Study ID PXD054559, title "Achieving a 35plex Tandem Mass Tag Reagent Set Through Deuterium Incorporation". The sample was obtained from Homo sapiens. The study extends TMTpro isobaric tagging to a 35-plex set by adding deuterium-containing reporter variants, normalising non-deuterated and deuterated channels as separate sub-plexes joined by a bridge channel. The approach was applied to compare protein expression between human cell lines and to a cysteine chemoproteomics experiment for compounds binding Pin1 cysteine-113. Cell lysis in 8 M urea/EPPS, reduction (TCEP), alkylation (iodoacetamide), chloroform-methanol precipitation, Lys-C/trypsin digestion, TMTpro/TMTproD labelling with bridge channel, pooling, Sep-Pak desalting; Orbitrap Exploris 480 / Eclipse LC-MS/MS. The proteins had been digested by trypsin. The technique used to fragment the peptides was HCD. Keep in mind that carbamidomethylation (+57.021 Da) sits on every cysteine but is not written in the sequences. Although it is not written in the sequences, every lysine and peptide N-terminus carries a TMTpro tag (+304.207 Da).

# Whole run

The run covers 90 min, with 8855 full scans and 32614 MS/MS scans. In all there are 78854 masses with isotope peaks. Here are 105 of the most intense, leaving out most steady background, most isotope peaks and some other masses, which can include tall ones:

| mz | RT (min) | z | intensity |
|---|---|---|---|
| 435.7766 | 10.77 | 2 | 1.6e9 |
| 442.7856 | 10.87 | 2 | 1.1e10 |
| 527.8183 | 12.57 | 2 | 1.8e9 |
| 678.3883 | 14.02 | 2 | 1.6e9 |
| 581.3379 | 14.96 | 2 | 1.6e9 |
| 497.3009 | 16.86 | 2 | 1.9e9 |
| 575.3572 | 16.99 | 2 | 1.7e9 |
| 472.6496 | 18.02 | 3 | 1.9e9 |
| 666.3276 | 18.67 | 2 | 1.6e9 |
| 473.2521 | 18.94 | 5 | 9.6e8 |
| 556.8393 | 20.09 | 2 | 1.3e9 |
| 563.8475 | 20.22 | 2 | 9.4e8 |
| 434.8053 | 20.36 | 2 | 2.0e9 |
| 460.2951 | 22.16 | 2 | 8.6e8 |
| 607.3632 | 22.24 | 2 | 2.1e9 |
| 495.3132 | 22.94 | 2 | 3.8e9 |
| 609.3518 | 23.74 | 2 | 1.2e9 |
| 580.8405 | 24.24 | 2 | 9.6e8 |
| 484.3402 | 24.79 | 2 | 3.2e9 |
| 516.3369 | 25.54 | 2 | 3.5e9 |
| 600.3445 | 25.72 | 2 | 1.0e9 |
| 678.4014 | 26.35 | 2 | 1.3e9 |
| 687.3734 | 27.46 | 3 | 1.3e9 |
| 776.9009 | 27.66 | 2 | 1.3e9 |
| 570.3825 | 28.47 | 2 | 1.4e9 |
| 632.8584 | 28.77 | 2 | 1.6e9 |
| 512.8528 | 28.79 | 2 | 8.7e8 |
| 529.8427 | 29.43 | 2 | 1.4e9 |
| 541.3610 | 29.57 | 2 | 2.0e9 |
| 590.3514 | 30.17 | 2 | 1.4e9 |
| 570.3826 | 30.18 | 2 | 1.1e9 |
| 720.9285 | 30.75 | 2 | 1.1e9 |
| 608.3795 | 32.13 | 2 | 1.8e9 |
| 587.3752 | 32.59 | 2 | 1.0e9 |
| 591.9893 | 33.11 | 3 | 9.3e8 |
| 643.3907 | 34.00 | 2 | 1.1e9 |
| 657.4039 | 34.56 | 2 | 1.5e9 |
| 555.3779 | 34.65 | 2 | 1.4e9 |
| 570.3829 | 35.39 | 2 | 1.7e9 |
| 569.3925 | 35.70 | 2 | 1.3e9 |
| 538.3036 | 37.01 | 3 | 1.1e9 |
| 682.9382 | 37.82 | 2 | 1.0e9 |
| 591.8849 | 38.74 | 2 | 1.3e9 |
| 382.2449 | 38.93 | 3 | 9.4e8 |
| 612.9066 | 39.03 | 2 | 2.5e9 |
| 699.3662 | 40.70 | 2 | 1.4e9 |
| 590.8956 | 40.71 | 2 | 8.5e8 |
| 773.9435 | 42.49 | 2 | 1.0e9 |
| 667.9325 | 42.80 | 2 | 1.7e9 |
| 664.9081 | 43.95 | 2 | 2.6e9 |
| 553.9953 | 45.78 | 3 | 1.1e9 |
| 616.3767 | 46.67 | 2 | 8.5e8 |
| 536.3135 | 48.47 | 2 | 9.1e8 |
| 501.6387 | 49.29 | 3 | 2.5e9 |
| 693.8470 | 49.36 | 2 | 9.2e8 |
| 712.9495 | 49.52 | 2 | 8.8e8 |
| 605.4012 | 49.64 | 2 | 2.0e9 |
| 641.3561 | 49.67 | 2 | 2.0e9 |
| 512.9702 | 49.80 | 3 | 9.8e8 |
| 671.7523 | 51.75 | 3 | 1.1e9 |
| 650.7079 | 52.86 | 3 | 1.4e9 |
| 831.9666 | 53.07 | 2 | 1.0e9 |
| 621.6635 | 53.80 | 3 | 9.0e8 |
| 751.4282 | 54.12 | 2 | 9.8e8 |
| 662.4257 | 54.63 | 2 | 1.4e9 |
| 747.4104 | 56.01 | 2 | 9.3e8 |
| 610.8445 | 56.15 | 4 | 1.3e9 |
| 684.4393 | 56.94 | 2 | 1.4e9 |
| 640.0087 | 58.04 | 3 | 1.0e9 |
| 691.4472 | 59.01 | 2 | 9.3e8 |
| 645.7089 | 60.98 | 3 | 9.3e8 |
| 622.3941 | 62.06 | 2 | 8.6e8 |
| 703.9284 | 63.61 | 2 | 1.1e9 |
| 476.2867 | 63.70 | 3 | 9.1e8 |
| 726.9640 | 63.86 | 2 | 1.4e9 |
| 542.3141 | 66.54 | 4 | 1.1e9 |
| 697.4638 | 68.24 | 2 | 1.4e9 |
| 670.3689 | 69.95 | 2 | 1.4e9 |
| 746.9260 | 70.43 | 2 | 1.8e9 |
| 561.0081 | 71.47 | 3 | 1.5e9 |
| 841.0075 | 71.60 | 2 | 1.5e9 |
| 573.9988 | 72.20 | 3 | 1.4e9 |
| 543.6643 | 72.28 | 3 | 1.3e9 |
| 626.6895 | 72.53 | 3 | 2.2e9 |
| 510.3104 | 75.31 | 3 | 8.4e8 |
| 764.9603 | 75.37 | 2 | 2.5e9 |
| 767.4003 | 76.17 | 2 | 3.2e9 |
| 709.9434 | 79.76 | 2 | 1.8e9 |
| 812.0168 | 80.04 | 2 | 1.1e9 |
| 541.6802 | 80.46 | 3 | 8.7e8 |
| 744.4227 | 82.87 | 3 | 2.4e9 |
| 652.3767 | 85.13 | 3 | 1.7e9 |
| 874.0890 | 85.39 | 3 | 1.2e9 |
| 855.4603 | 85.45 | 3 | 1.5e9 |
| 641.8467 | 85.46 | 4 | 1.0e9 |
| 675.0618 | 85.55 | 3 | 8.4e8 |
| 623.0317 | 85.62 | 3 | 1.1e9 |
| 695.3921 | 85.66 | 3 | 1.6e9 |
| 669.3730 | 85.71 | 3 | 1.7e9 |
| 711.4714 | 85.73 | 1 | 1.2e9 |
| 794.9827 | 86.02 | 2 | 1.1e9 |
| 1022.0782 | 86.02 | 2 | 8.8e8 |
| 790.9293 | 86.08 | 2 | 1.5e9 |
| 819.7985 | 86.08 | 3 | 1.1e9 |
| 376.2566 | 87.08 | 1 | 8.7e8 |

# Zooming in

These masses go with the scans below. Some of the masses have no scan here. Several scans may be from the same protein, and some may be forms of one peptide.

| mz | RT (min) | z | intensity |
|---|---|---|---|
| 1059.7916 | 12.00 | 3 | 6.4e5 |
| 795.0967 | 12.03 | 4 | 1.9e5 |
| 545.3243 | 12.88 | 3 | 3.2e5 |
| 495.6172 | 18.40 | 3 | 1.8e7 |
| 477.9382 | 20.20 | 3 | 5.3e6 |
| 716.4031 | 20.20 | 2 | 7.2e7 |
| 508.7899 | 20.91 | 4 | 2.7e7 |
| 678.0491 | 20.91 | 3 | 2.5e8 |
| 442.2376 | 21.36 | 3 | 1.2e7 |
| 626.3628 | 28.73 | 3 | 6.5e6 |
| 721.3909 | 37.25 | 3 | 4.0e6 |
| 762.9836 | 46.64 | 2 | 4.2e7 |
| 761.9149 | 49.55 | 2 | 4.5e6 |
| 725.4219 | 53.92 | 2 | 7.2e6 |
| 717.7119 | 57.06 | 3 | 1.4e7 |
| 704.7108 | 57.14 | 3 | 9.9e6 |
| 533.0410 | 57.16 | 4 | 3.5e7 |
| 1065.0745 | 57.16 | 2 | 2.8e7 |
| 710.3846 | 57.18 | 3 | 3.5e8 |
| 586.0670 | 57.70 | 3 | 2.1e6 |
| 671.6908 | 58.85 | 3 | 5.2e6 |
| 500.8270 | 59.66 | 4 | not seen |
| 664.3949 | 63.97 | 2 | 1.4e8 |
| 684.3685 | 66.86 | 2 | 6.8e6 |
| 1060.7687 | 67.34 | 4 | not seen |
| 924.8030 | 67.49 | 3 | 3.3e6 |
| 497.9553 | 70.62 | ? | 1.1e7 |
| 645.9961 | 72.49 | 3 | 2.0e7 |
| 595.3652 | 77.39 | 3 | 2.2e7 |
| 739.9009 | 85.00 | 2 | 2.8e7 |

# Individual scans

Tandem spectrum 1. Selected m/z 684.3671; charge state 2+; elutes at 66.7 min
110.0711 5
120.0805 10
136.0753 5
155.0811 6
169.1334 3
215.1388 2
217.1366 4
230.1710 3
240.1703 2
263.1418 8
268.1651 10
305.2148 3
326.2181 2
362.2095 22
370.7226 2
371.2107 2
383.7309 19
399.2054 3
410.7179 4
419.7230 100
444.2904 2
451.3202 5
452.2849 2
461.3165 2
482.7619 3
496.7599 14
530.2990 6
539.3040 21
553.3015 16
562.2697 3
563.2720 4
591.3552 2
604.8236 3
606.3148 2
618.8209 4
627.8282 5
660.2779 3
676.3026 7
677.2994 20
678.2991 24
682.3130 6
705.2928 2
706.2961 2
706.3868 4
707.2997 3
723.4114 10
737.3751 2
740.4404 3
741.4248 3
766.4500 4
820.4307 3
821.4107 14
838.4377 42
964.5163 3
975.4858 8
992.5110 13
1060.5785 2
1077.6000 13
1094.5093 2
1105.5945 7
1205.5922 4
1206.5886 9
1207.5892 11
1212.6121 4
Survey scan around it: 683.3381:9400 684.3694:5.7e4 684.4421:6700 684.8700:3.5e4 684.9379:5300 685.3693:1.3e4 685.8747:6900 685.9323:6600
Ions assigned: [(263.1418, "y2"), (530.2990, "y5"), (461.3165, "b1"), (723.4114, "b3"), (838.4377, "b4"), (419.7230, "b4(2+)"), (992.5110, "b6"), (496.7599, "b6(2+)"), (1105.5945, "b7"), (553.3015, "b7(2+)"), (618.8209, "b8(2+)"), (591.3552, "b2-NH3"), (706.3868, "b3-NH3"), (820.4307, "b4-H2O"), (821.4107, "b4-NH3"), (410.7179, "b4-H2O(2+)"), (975.4858, "b6-NH3"), (964.5163, "a6"), (1077.6000, "a7"), (155.0811, "internal PG"), (268.1651, "internal PGL"), (399.2054, "internal PGLM"), (120.0805, "imm. F"), (305.2148, "intact tag")]
First choice: RFDDPGLML, high, 99%

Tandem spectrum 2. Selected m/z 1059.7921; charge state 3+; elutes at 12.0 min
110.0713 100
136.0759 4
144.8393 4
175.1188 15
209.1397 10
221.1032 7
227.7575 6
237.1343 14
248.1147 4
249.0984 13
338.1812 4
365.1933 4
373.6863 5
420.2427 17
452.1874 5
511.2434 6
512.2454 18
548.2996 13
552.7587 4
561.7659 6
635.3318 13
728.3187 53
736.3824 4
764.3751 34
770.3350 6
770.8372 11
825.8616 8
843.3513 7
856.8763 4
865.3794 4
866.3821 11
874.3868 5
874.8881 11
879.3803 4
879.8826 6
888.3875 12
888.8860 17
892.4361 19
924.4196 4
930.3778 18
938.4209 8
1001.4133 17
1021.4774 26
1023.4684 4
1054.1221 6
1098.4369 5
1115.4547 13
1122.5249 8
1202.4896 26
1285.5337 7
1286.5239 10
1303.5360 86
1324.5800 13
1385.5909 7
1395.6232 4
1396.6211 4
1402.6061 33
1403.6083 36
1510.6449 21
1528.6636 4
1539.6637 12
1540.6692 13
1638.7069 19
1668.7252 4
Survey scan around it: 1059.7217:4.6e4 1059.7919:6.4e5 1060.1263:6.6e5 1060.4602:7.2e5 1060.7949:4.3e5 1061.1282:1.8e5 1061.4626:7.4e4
Ions assigned: [(175.1188, "y1"), (338.1812, "y2"), (512.2454, "y4"), (728.3187, "y6"), (843.3513, "y7"), (930.3778, "y8"), (1001.4133, "y9"), (1115.4547, "y10"), (1202.4896, "y11"), (1303.5360, "y12"), (1402.6061, "y13"), (1539.6637, "y14"), (770.3350, "y14(2+)"), (420.2427, "b1"), (548.2996, "b2"), (635.3318, "b3"), (764.3751, "b4"), (892.4361, "b5"), (1021.4774, "b6"), (1122.5249, "b7"), (1324.5800, "b9"), (1395.6232, "b10"), (1510.6449, "b11"), (1638.7069, "b12"), (888.3875, "b13(2+)"), (248.1147, "y4-NH3(2+)"), (1098.4369, "y10-NH3"), (1285.5337, "y12-H2O"), (1286.5239, "y12-NH3"), (1385.5909, "y13-NH3"), (825.8616, "y15-NH3(2+)"), (879.3803, "b13-H2O(2+)"), (736.3824, "a4"), (1054.1221, "parent-NH3(3+)"), (209.1397, "internal HV-CO"), (237.1343, "internal HV"), (365.1933, "internal QHV"), (452.1874, "internal ADQH"), (110.0713, "imm. H"), (136.0759, "imm. Y"), (770.8372, "y14(2+)+i"), (879.8826, "b13-H2O(2+)+i"), (888.8860, "b13(2+)+i"), (1396.6211, "b10+i"), (1403.6083, "y13+i"), (1540.6692, "y14+i")]
First choice: DQSEQETSDADQHVTSNASDSESSYR, high, 99%

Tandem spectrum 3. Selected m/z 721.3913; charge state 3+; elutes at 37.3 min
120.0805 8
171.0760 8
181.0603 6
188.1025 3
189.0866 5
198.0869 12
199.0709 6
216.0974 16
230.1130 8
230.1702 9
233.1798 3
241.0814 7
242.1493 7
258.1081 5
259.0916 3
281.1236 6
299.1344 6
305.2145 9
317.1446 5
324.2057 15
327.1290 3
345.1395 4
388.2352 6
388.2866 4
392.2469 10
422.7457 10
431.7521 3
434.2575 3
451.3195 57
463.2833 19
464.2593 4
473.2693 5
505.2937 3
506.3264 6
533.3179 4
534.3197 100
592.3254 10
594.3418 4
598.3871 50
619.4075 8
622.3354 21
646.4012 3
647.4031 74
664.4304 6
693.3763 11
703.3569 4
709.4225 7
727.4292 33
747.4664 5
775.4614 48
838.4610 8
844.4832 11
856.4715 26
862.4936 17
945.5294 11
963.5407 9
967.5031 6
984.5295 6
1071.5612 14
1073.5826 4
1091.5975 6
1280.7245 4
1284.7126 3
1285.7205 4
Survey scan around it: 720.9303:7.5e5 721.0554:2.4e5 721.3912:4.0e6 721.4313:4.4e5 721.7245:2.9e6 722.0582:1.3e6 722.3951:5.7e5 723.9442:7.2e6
Ions assigned: [(451.3195, "y1"), (598.3871, "y2"), (727.4292, "y3"), (856.4715, "y4"), (984.5295, "y5"), (1071.5612, "y6"), (392.2469, "b1"), (463.2833, "b2"), (534.3197, "b3"), (647.4031, "b4"), (775.4614, "b5"), (862.4936, "b6"), (963.5407, "b7"), (1091.5975, "b8"), (709.4225, "y3-H2O"), (838.4610, "y4-H2O"), (967.5031, "y5-NH3"), (844.4832, "b6-H2O"), (945.5294, "b7-H2O"), (1073.5826, "b8-H2O"), (506.3264, "a3"), (619.4075, "a4"), (747.4664, "a5"), (171.0760, "internal ST-H2O"), (188.1025, "internal QS-CO"), (189.0866, "internal ST"), (198.0869, "internal QS-H2O"), (216.0974, "internal QS"), (230.1130, "internal TQ"), (241.0814, "internal EE-H2O"), (242.1493, "internal LQ"), (258.1081, "internal QE"), (259.0916, "internal EE"), (299.1344, "internal QST-H2O"), (317.1446, "internal QST"), (327.1290, "internal SQE-H2O"), (345.1395, "internal SQE"), (120.0805, "imm. F"), (305.2145, "intact tag")]
First choice: SAALQSTQSQEEFK, high, 99%

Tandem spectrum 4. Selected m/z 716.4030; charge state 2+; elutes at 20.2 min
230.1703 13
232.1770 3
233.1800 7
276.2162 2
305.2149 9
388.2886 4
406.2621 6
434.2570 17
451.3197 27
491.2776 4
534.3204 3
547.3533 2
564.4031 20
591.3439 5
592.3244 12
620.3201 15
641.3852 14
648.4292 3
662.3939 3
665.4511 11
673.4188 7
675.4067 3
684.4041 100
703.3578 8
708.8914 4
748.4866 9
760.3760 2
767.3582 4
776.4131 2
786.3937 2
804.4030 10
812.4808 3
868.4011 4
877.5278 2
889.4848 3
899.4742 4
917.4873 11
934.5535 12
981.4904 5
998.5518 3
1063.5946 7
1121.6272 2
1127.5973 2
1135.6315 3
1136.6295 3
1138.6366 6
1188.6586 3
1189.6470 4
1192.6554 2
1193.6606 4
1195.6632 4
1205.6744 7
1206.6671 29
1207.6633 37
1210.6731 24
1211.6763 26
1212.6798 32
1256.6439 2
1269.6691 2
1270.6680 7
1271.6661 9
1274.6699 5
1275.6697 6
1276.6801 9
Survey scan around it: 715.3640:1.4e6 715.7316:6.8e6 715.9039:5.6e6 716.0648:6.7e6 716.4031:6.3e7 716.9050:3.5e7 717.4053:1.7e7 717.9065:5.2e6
Ions assigned: [(451.3197, "y1"), (564.4031, "y2"), (665.4511, "y3"), (812.4808, "y4"), (998.5518, "y6"), (434.2570, "b1"), (491.2776, "b2"), (620.3201, "b3"), (767.3582, "b4"), (868.4011, "b5"), (981.4904, "b6"), (648.4292, "y3-NH3"), (748.4866, "y4-CH4SO"), (877.5278, "y5-CH4SO"), (934.5535, "y6-CH4SO"), (703.3578, "b4-CH4SO"), (804.4030, "b5-CH4SO"), (917.4873, "b6-CH4SO"), (406.2621, "a1"), (592.3244, "a3"), (684.4041, "parent-CH4SO(2+)"), (305.2149, "intact tag")]
First choice: EGEM(ox)TLK, high, 99%

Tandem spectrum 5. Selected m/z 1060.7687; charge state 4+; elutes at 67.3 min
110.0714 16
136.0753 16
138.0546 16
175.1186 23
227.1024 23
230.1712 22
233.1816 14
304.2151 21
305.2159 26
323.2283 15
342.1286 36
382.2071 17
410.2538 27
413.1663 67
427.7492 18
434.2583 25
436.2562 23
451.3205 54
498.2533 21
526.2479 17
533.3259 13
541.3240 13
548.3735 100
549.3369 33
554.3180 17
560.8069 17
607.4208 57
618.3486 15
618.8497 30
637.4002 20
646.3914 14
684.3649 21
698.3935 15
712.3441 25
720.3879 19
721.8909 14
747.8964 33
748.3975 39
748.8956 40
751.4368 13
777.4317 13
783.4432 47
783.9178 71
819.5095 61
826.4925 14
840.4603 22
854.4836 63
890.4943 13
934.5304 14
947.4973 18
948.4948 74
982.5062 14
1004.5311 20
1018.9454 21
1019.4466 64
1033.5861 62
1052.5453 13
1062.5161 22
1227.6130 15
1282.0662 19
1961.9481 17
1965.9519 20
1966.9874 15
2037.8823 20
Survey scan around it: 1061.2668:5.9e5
Ions assigned: [(175.1186, "y1"), (607.4208, "y2"), (304.2151, "y2(2+)"), (819.5095, "y4"), (410.2538, "y4(2+)"), (934.5304, "y5"), (1018.9454, "y15(2+)"), (436.2562, "b1"), (549.3369, "b2"), (646.3914, "b3"), (783.4432, "b4"), (854.4836, "b5"), (427.7492, "b5(2+)"), (554.3180, "b8(2+)"), (618.3486, "b9(2+)"), (747.8964, "b11(2+)"), (826.4925, "a5"), (342.1286, "internal PED"), (382.2071, "internal PGVQ"), (413.1663, "internal PEDA"), (526.2479, "internal PEDAI"), (110.0714, "imm. H"), (305.2159, "intact tag"), (748.3975, "b11(2+)+i"), (748.8956, "b11(2+)+2i")]
First choice: MLPHAPGVQMQAIPEDAIPEESGDEDEDDPDKR, fairly high, 90%

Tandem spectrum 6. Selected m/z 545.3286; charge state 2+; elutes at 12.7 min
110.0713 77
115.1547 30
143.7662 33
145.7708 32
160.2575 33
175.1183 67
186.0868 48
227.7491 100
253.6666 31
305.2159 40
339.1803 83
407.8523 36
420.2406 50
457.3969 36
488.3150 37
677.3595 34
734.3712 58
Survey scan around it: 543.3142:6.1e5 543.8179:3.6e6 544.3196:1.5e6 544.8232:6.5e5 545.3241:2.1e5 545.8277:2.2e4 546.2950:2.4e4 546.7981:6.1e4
Ions assigned: nothing assigned
First choice: not identified

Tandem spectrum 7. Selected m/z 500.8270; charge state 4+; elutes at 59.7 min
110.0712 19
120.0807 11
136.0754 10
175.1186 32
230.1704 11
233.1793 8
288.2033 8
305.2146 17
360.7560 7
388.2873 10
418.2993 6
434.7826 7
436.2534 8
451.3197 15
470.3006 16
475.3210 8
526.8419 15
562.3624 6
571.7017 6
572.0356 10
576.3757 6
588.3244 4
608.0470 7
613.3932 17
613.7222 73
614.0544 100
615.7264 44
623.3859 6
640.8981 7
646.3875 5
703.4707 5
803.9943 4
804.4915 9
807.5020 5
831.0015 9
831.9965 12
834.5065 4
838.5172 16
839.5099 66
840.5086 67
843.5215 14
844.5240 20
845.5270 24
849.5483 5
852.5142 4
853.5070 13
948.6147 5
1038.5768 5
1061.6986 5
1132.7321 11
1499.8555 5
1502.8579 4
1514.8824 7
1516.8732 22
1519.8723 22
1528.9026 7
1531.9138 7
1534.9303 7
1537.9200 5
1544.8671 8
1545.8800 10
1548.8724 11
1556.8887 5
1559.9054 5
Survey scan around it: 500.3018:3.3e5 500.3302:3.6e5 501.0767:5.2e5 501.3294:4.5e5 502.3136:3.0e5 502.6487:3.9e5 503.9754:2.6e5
Ions assigned: [(175.1186, "y1"), (288.2033, "y2"), (360.7560, "y3(2+)"), (849.5483, "y4"), (948.6147, "y5"), (1061.6986, "y6"), (1132.7321, "y7"), (436.2534, "b1"), (434.7826, "b2(2+)"), (470.3006, "b3(2+)"), (526.8419, "b4(2+)"), (576.3757, "b5(2+)"), (640.8981, "b6(2+)"), (571.7017, "b7(3+)"), (305.2146, "intact tag"), (572.0356, "b7(3+)+i")]
First choice: MKAIVEKLR, high, 99%

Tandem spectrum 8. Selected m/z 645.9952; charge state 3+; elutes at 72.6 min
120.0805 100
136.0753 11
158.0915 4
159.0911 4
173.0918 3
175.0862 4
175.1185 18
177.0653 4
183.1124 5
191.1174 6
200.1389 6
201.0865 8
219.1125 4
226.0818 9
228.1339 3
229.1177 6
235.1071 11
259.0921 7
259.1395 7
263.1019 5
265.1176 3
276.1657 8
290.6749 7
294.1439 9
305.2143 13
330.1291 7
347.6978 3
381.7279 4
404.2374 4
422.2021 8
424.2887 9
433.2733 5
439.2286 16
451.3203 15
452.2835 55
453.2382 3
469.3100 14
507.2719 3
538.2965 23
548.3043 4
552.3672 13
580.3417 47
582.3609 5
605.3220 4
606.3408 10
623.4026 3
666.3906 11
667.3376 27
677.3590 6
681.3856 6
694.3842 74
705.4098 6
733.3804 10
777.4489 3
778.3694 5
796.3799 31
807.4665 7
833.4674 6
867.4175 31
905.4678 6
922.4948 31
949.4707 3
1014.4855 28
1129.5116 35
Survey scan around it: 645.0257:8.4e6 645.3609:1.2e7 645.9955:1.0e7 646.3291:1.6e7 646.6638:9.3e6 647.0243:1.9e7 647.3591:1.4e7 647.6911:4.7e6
Ions assigned: [(175.1185, "y1"), (276.1657, "y2"), (439.2286, "y3"), (538.2965, "y4"), (667.3376, "y5"), (796.3799, "y6"), (867.4175, "y7"), (1014.4855, "y8"), (1129.5116, "y9"), (452.2835, "b1"), (580.3417, "b2"), (694.3842, "b3"), (807.4665, "b4"), (922.4948, "b5"), (158.0915, "y1-NH3"), (259.1395, "y2-NH3"), (422.2021, "y3-NH3"), (778.3694, "y6-H2O"), (677.3590, "b3-NH3"), (905.4678, "b5-NH3"), (424.2887, "a1"), (666.3906, "a3"), (173.0918, "internal AE-CO"), (191.1174, "internal FA-CO"), (200.1389, "internal NI-CO"), (201.0865, "internal AE"), (219.1125, "internal FA"), (228.1339, "internal NI"), (229.1177, "internal ID"), (235.1071, "internal DF-CO"), (259.0921, "internal EE"), (263.1019, "internal DF"), (265.1176, "internal YT"), (330.1291, "internal AEE"), (120.0805, "imm. F"), (136.0753, "imm. Y"), (305.2143, "intact tag")]
First choice: FQNIDFAEEVYTR, high, 99%

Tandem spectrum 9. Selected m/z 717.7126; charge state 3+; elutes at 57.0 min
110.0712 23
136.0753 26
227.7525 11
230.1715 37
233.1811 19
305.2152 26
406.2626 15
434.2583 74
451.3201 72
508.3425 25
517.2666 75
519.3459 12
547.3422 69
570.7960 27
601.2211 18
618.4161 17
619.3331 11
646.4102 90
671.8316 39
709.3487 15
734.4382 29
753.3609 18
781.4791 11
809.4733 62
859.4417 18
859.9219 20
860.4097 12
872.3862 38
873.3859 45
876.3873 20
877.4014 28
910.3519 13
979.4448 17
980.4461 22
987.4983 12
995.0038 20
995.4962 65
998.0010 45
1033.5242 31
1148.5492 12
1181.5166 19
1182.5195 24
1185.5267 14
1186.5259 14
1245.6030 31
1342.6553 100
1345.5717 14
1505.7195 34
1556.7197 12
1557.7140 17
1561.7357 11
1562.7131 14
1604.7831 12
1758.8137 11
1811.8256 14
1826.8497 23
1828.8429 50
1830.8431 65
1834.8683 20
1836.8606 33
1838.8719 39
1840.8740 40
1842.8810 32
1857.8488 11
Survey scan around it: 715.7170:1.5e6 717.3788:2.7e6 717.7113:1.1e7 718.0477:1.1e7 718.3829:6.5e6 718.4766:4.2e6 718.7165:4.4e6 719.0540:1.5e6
Ions assigned: nothing assigned
First choice: unidentified

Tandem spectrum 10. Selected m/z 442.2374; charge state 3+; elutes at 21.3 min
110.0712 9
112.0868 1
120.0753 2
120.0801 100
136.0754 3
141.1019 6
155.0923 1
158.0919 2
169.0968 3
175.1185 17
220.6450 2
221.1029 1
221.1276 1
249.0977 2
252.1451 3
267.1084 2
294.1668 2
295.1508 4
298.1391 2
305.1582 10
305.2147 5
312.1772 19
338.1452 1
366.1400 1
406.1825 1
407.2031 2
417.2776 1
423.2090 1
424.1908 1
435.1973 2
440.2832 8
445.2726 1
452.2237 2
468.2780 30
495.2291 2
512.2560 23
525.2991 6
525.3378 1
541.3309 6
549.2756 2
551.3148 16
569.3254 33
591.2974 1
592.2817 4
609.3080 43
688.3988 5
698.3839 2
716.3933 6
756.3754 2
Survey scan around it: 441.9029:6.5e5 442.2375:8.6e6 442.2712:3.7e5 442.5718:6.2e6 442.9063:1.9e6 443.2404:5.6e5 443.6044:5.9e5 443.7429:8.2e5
Ions assigned: [(175.1185, "y1"), (312.1772, "y2"), (512.2560, "y4"), (609.3080, "y5"), (305.1582, "y5(2+)"), (756.3754, "y6"), (468.2780, "b1"), (569.3254, "b2"), (716.3933, "b3"), (158.0919, "y1-NH3"), (294.1668, "y2-H2O"), (295.1508, "y2-NH3"), (423.2090, "y3-H2O"), (424.1908, "y3-NH3"), (495.2291, "y4-NH3"), (591.2974, "y5-H2O"), (592.2817, "y5-NH3"), (551.3148, "b2-H2O"), (698.3839, "b3-H2O"), (440.2832, "a1"), (541.3309, "a2"), (688.3988, "a3"), (141.1019, "internal PA-CO"), (169.0968, "internal PA"), (249.0977, "internal EH-H2O"), (267.1084, "internal EH"), (298.1391, "internal PAE"), (338.1452, "internal AEH"), (435.1973, "internal PAEH"), (110.0712, "imm. H"), (112.0868, "imm. R-NH3"), (120.0801, "imm. F"), (136.0754, "imm. Y"), (305.2147, "intact tag")]
First choice: YTFPAEHR, high, 99%

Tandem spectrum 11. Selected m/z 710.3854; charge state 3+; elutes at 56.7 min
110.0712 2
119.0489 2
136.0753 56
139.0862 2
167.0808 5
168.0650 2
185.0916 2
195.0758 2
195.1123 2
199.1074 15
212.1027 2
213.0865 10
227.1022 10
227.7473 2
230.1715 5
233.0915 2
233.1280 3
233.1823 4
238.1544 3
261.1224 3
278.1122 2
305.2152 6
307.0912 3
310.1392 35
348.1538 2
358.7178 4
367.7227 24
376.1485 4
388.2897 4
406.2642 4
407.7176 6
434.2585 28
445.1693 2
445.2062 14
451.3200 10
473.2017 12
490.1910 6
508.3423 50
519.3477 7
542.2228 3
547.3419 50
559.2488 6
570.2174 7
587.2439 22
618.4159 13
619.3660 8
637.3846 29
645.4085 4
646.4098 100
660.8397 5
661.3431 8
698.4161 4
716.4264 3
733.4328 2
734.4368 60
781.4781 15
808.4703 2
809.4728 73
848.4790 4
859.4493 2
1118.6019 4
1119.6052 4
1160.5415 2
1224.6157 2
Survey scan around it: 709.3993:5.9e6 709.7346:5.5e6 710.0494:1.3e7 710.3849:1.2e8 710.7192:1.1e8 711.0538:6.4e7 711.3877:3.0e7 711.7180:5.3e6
Ions assigned: [(451.3200, "y1"), (508.3423, "y2"), (637.3846, "y3"), (734.4368, "y4"), (367.7227, "y4(2+)"), (848.4790, "y5"), (660.8397, "y9(2+)"), (434.2585, "b1"), (547.3419, "b2"), (646.4098, "b3"), (809.4728, "b4"), (1118.6019, "b7"), (716.4264, "y4-H2O"), (358.7178, "y4-H2O(2+)"), (406.2642, "a1"), (519.3477, "a2"), (618.4159, "a3"), (781.4781, "a4"), (185.0916, "internal PD-CO"), (195.1123, "internal PP"), (199.1074, "internal PE-CO"), (212.1027, "internal NP"), (213.0865, "internal PD"), (227.1022, "internal PE"), (233.1280, "internal YP-CO"), (261.1224, "internal YP"), (278.1122, "internal YN"), (310.1392, "internal PPD"), (376.1485, "internal PDY"), (473.2017, "internal YPPD"), (490.1910, "internal PDYN"), (587.2439, "internal PPDYN"), (136.0753, "imm. Y"), (305.2152, "intact tag"), (1119.6052, "b7+i")]
First choice: ELVYPPDYNPEGK, high, 99%

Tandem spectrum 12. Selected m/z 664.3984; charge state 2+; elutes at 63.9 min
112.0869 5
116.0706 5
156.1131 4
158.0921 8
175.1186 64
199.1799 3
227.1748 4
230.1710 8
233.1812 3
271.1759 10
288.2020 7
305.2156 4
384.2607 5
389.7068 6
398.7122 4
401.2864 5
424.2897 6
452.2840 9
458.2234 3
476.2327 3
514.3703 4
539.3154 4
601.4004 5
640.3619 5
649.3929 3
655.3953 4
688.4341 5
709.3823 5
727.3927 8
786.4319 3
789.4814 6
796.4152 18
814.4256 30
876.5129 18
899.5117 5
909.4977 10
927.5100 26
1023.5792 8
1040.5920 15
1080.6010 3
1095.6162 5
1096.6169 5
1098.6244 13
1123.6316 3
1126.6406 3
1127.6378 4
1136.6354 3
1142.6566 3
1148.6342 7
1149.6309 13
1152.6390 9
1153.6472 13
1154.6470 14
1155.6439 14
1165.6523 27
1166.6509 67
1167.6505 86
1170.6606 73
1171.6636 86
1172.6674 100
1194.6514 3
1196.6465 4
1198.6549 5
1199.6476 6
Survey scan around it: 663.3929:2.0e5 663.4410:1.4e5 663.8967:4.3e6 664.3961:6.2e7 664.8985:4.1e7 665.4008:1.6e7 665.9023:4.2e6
Ions assigned: [(175.1186, "y1"), (288.2020, "y2"), (401.2864, "y3"), (514.3703, "y4"), (601.4004, "y5"), (688.4341, "y6"), (789.4814, "y7"), (876.5129, "y8"), (452.2840, "b1"), (539.3154, "b2"), (640.3619, "b3"), (727.3927, "b4"), (814.4256, "b5"), (927.5100, "b6"), (1040.5920, "b7"), (158.0921, "y1-NH3"), (271.1759, "y2-NH3"), (384.2607, "y3-NH3"), (709.3823, "b4-H2O"), (796.4152, "b5-H2O"), (909.4977, "b6-H2O"), (424.2897, "a1"), (786.4319, "a5"), (899.5117, "a6"), (655.3953, "parent-H2O(2+)"), (112.0869, "imm. R-NH3"), (305.2156, "intact tag")]
First choice: FSTSSLLLR, high, 99%

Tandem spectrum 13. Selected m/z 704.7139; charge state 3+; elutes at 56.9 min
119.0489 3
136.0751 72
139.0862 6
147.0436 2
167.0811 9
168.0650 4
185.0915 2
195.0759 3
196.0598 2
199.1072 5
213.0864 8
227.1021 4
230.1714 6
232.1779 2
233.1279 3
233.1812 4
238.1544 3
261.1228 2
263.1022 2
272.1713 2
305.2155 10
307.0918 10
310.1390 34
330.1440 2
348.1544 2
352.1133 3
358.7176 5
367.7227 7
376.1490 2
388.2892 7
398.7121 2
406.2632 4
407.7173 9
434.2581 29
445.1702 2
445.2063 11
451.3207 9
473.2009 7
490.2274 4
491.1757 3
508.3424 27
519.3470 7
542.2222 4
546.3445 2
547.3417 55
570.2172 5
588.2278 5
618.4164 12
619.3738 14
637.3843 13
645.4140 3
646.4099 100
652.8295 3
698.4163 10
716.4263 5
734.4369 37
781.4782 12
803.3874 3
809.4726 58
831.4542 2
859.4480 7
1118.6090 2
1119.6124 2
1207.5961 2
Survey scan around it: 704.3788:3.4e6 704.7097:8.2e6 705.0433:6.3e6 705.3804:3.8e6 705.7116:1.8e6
Ions assigned: [(451.3207, "y1"), (508.3424, "y2"), (637.3843, "y3"), (734.4369, "y4"), (367.7227, "y4(2+)"), (831.4542, "y5"), (434.2581, "b1"), (547.3417, "b2"), (646.4099, "b3"), (809.4726, "b4"), (1118.6090, "b7"), (619.3738, "y3-H2O"), (716.4263, "y4-H2O"), (358.7176, "y4-H2O(2+)"), (407.7173, "y5-NH3(2+)"), (406.2632, "a1"), (519.3470, "a2"), (618.4164, "a3"), (781.4782, "a4"), (167.0811, "internal N(-nh3)P-CO"), (185.0915, "internal PD-CO"), (195.0759, "internal N(-nh3)P"), (199.1072, "internal PE-CO"), (213.0864, "internal PD"), (227.1021, "internal PE"), (233.1279, "internal YP-CO"), (261.1228, "internal YP"), (310.1390, "internal PPD"), (376.1490, "internal PDY"), (473.2009, "internal YPPD"), (570.2172, "internal PPDYN(-nh3)"), (136.0751, "imm. Y"), (305.2155, "intact tag"), (1119.6124, "b7+i")]
First choice: ELVYPPDYN(-nh3)PEGK, low, 40%

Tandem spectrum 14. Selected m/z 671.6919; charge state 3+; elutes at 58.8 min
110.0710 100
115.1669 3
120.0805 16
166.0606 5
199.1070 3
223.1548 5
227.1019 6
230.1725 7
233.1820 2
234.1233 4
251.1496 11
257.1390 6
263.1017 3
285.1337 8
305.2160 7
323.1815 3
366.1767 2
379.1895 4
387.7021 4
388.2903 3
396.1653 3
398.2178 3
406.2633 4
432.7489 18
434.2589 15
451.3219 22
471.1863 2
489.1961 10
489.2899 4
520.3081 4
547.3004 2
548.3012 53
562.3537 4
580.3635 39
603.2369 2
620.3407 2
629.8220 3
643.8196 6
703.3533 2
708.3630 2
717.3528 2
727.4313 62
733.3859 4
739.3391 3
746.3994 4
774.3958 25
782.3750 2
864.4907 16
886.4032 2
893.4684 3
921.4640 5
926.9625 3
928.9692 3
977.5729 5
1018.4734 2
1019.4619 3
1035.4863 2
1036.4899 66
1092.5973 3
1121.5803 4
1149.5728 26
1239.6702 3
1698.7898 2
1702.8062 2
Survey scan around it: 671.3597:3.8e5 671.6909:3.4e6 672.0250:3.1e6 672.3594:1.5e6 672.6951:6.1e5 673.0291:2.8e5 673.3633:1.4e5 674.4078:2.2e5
Ions assigned: [(451.3219, "y1"), (580.3635, "y2"), (727.4313, "y3"), (864.4907, "y4"), (432.7489, "y4(2+)"), (977.5729, "y5"), (489.2899, "y5(2+)"), (1092.5973, "y6"), (1239.6702, "y7"), (620.3407, "y7(2+)"), (733.3859, "y9(2+)"), (434.2589, "b1"), (548.3012, "b2"), (774.3958, "b4"), (921.4640, "b5"), (1036.4899, "b6"), (1149.5728, "b7"), (643.8196, "b8(2+)"), (717.3528, "b9(2+)"), (562.3537, "y2-H2O"), (1018.4734, "b6-H2O"), (1019.4619, "b6-NH3"), (406.2633, "a1"), (520.3081, "a2"), (746.3994, "a4"), (893.4684, "a5"), (1121.5803, "a7"), (199.1070, "internal PE-CO"), (223.1548, "internal LH-CO"), (227.1019, "internal PE"), (251.1496, "internal LH"), (257.1390, "internal HF-CO"), (263.1017, "internal FD"), (285.1337, "internal HF"), (366.1767, "internal DLH"), (398.2178, "internal LHF"), (489.1961, "internal PEFD"), (739.3391, "internal PEFDLH"), (110.0710, "imm. H"), (120.0805, "imm. F"), (305.2160, "intact tag")]
First choice: ENPEFDLHFEK, high, 99%

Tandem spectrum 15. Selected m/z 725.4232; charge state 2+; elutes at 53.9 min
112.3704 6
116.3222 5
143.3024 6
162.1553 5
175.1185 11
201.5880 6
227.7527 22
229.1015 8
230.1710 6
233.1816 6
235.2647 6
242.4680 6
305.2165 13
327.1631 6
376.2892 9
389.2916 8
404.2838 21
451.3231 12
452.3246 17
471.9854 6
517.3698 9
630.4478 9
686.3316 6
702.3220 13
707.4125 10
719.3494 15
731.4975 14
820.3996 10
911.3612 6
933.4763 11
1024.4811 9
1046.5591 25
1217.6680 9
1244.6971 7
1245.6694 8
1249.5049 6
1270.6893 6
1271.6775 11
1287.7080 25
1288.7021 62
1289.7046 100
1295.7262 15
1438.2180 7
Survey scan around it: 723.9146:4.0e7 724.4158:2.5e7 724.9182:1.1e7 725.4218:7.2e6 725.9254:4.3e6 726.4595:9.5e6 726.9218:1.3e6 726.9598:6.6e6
Ions assigned: [(175.1185, "y1"), (719.3494, "y7"), (820.3996, "y8"), (933.4763, "y9"), (1046.5591, "y10"), (404.2838, "b1"), (517.3698, "b2"), (630.4478, "b3"), (731.4975, "b4"), (702.3220, "y7-NH3"), (376.2892, "a1"), (305.2165, "intact tag")]
First choice: VILTPMTAGSR, high, 99%

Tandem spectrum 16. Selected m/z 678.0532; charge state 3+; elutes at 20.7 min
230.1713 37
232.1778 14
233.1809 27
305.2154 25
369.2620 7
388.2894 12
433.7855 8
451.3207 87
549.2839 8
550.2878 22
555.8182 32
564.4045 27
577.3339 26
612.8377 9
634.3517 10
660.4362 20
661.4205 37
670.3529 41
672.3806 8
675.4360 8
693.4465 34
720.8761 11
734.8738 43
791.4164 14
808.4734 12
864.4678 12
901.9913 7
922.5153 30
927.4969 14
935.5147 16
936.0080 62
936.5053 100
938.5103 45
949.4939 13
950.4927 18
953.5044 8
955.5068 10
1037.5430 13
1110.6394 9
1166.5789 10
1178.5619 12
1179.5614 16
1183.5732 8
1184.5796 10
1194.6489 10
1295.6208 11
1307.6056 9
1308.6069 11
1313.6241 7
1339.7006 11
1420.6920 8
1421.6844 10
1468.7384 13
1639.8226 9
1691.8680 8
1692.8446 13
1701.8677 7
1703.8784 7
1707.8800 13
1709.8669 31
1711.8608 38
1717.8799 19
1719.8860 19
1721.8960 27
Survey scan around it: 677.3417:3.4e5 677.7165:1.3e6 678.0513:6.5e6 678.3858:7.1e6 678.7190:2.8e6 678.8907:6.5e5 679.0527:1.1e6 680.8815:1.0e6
Ions assigned: [(451.3207, "y1"), (564.4045, "y2"), (693.4465, "y3"), (808.4734, "y4"), (922.5153, "y5"), (1037.5430, "y6"), (1166.5789, "y7"), (1295.6208, "y8"), (369.2620, "b1(2+)"), (433.7855, "b2(2+)"), (555.8182, "b4(2+)"), (612.8377, "b5(2+)"), (1339.7006, "b6"), (670.3529, "b6(2+)"), (1468.7384, "b7"), (734.8738, "b7(2+)"), (791.4164, "b8(2+)"), (675.4360, "y3-H2O"), (672.3806, "parent-NH3(3+)"), (305.2154, "intact tag")]
First choice: KEEDNDEIK, high, 99%

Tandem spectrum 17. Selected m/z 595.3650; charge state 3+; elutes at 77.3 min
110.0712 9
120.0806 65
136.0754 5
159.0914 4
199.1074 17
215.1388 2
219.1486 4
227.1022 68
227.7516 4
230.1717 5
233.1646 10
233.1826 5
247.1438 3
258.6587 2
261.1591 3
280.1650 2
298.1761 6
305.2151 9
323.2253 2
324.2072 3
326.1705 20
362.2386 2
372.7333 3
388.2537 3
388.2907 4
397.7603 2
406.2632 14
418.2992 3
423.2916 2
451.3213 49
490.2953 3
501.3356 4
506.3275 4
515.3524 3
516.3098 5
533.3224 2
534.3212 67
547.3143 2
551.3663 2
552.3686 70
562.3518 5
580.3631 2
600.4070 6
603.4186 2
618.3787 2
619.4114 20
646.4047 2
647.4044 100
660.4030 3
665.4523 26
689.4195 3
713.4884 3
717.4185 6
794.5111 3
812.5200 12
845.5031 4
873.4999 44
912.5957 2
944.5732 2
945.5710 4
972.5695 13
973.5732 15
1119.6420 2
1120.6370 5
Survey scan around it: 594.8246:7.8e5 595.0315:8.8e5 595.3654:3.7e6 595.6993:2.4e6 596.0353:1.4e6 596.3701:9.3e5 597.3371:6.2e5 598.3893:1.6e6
Ions assigned: [(451.3213, "y1"), (552.3686, "y2"), (665.4523, "y3"), (812.5200, "y4"), (406.2632, "b1"), (534.3212, "b2"), (647.4044, "b3"), (873.4999, "b5"), (972.5695, "b6"), (1119.6420, "b7"), (794.5111, "y4-H2O"), (397.7603, "y4-H2O(2+)"), (516.3098, "b2-H2O"), (506.3275, "a2"), (619.4114, "a3"), (845.5031, "a5"), (944.5732, "a6"), (199.1074, "internal PE-CO"), (215.1388, "internal LT"), (219.1486, "internal VF-CO"), (227.1022, "internal PE"), (233.1646, "internal FL-CO"), (247.1438, "internal VF"), (261.1591, "internal FL"), (326.1705, "internal PEV"), (120.0806, "imm. F"), (305.2151, "intact tag"), (973.5732, "b6+i")]
First choice: TQIPEVFLTK, high, 99%

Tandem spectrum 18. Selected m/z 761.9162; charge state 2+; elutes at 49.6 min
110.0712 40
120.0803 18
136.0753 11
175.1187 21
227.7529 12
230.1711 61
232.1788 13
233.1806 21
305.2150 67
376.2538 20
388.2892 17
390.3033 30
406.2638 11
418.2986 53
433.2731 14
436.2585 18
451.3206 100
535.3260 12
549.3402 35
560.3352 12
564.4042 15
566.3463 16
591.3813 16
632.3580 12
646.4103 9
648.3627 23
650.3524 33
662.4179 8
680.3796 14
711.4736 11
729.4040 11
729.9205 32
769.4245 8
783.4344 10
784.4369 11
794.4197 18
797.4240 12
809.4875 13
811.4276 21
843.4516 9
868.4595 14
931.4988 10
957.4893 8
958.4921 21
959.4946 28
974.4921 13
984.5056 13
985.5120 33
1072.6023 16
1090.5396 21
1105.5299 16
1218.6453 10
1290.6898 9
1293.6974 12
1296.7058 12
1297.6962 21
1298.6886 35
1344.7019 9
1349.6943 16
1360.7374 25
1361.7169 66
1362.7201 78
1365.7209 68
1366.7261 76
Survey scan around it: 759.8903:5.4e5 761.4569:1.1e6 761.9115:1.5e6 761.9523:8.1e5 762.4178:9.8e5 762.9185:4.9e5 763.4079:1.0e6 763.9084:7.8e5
Ions assigned: [(451.3206, "y1"), (566.3463, "y2"), (729.4040, "y3"), (843.4516, "y4"), (974.4921, "y5"), (1105.5299, "y6"), (418.2986, "b1"), (549.3402, "b2"), (680.3796, "b3"), (794.4197, "b4"), (957.4893, "b5"), (390.3033, "a1"), (136.0753, "imm. Y"), (305.2150, "intact tag")]
First choice: IMMNYDK, high, 99%

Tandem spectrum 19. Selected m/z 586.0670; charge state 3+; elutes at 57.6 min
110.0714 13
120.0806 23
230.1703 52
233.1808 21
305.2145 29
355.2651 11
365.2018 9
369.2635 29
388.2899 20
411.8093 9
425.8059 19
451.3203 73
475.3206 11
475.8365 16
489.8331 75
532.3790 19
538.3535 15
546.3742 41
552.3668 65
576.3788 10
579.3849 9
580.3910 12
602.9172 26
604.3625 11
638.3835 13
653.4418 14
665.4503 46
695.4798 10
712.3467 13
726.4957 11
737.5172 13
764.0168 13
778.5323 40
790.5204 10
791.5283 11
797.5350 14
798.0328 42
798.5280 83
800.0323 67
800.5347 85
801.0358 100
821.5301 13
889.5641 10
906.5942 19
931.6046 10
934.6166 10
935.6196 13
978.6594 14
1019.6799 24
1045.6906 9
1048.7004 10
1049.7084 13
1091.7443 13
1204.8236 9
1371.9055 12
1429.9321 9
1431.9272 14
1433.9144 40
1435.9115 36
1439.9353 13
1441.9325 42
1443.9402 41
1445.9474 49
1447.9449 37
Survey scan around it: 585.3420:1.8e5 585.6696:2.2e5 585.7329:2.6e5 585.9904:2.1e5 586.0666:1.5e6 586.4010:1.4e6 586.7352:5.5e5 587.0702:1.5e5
Ions assigned: [(451.3203, "y1"), (552.3668, "y2"), (665.4503, "y3"), (778.5323, "y4"), (906.5942, "y5"), (1019.6799, "y6"), (737.5172, "b1"), (369.2635, "b1(2+)"), (425.8059, "b2(2+)"), (978.6594, "b3"), (489.8331, "b3(2+)"), (1091.7443, "b4"), (546.3742, "b4(2+)"), (1204.8236, "b5"), (602.9172, "b5(2+)"), (653.4418, "b6(2+)"), (889.5641, "y5-NH3"), (580.3910, "parent-NH3(3+)"), (305.2145, "intact tag")]
First choice: KLQLLTK, high, 99%

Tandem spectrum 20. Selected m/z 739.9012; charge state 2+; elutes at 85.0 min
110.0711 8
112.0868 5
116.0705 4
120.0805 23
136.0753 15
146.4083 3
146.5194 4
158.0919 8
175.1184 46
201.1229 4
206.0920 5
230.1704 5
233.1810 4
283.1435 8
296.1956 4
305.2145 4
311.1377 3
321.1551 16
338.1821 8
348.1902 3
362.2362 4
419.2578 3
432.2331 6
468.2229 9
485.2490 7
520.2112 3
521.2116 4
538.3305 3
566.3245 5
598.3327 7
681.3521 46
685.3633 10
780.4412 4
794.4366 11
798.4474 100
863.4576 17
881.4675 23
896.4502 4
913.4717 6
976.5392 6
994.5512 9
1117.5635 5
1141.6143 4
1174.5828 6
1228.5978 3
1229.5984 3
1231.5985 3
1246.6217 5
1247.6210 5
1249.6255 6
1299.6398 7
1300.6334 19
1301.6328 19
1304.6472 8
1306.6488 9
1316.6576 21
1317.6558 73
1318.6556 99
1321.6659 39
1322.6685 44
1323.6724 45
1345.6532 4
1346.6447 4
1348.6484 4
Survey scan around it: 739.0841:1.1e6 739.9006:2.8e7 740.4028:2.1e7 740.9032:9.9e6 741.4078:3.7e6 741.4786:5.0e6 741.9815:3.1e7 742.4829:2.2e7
Ions assigned: [(175.1184, "y1"), (338.1821, "y2"), (485.2490, "y3"), (598.3327, "y4"), (685.3633, "y5"), (798.4474, "y6"), (913.4717, "y7"), (1117.5635, "y9"), (362.2362, "b1"), (419.2578, "b2"), (566.3245, "b3"), (681.3521, "b4"), (794.4366, "b5"), (881.4675, "b6"), (994.5512, "b7"), (1141.6143, "b8"), (158.0919, "y1-NH3"), (321.1551, "y2-NH3"), (468.2229, "y3-NH3"), (780.4412, "y6-H2O"), (896.4502, "y7-NH3"), (863.4576, "b6-H2O"), (976.5392, "b7-H2O"), (538.3305, "a3"), (201.1229, "internal IS"), (283.1435, "internal FY-CO"), (311.1377, "internal FY"), (348.1902, "internal SLF"), (112.0868, "imm. R-NH3"), (120.0805, "imm. F"), (136.0753, "imm. Y"), (305.2145, "intact tag")]
First choice: GGFDISLFYR, high, 99%

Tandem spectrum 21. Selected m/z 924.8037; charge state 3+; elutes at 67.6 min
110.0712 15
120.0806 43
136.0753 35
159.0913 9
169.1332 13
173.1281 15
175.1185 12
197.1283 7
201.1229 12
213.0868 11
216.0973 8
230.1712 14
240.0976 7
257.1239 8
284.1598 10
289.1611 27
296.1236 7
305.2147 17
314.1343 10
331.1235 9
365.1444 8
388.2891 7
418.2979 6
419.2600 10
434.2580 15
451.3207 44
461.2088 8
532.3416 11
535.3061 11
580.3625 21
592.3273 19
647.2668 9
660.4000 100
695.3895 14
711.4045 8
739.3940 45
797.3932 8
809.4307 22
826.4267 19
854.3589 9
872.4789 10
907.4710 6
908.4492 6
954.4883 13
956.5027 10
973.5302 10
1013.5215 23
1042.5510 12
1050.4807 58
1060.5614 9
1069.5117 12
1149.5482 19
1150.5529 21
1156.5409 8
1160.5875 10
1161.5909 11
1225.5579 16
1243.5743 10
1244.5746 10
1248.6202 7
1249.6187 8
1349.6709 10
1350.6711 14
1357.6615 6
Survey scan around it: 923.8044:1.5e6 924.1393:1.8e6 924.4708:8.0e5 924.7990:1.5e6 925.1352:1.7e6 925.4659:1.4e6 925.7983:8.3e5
Ions assigned: [(175.1185, "y1"), (289.1611, "y3"), (461.2088, "y5"), (854.3589, "y8"), (1050.4807, "y10"), (1149.5482, "y11"), (1248.6202, "y12"), (1349.6709, "y13"), (419.2600, "b1"), (532.3416, "b2"), (660.4000, "b3"), (872.4789, "b5"), (973.5302, "b6"), (1060.5614, "b7"), (956.5027, "b6-NH3"), (1042.5510, "b7-H2O"), (296.1236, "internal PDT-H2O"), (314.1343, "internal PDT"), (136.0753, "imm. Y"), (305.2147, "intact tag"), (1150.5529, "y11+i"), (1249.6187, "y12+i"), (1350.6711, "y13+i")]
First choice: NLQPDTSYTVTVVPVYTEGDGGR, high, 99%

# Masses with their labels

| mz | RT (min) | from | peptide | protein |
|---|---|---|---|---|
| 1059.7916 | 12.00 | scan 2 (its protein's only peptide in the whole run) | DQSEQETSDADQHVTSNASDSESSYR | DLG1 (rests on one peptide) |
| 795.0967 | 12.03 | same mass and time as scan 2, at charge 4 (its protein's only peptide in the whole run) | DQSEQETSDADQHVTSNASDSESSYR | DLG1 (rests on one peptide) |
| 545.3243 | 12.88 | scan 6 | unknown | - |
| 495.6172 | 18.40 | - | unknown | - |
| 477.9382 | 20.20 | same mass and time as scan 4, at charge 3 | EGEM(ox)TLK | PSMA4 |
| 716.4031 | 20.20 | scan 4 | EGEM(ox)TLK | PSMA4 |
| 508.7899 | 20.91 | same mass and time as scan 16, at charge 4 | KEEDNDEIK | CHORDC1 |
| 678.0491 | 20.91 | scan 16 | KEEDNDEIK | CHORDC1 |
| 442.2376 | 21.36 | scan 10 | YTFPAEHR | GDA |
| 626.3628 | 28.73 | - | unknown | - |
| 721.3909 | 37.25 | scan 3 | SAALQSTQSQEEFK | AIDA |
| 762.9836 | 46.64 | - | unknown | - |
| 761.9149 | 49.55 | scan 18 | IMMNYDK | PIK3R3 |
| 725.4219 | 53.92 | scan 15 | VILTPMTAGSR | COL12A1 |
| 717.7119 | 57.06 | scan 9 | unknown | - |
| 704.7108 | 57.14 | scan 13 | ELVYPPDYN(-nh3)PEGK (only a guess) | XRCC6, if the peptide is right |
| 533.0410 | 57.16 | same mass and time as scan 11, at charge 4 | ELVYPPDYNPEGK | XRCC6 |
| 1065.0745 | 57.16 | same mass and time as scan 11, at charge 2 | ELVYPPDYNPEGK | XRCC6 |
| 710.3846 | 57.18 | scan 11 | ELVYPPDYNPEGK | XRCC6 |
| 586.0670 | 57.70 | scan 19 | KLQLLTK | AIDA |
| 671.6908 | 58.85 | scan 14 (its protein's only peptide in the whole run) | ENPEFDLHFEK | EXOC1 (rests on one peptide) |
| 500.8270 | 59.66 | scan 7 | MKAIVEKLR | XRCC6 |
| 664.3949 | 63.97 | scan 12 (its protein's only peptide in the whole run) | FSTSSLLLR | GTF3C5 (rests on one peptide) |
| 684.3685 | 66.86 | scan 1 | RFDDPGLML | XRCC6 |
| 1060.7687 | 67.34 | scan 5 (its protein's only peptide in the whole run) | MLPHAPGVQMQAIPEDAIPEESGDEDEDDPDKR | HDAC1 (rests on one peptide) |
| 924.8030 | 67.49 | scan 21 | NLQPDTSYTVTVVPVYTEGDGGR | COL12A1 |
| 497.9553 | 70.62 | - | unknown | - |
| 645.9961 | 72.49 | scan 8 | FQNIDFAEEVYTR | GDA |
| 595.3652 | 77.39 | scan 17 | TQIPEVFLTK | GC of Bos taurus, a contaminant |
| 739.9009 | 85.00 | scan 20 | GGFDISLFYR | XRCC6 |

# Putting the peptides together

- Scans 1, 7, 11 and 20: 4 peptides of X-ray repair cross-complementing protein 6 (XRCC6, P12956). These scans cover residues 209-218, 339-347, 462-470 and 527-539 of its 609 residues. Scan 13 may belong here too.
- Scans 3 and 19: 2 peptides of Axin interactor, dorsalization-associated protein (AIDA, Q96BJ3). These scans cover residues 74-87 and 286-292 of its 306 residues.
- Scans 8 and 10: 2 peptides of Guanine deaminase (GDA, Q9Y2T3). These scans cover residues 106-126 of its 454 residues.
- Scans 15 and 21: 2 peptides of Collagen alpha-1(XII) chain (COL12A1, Q99715). These scans cover residues 366-376 and 1902-1924 of its 3063 residues.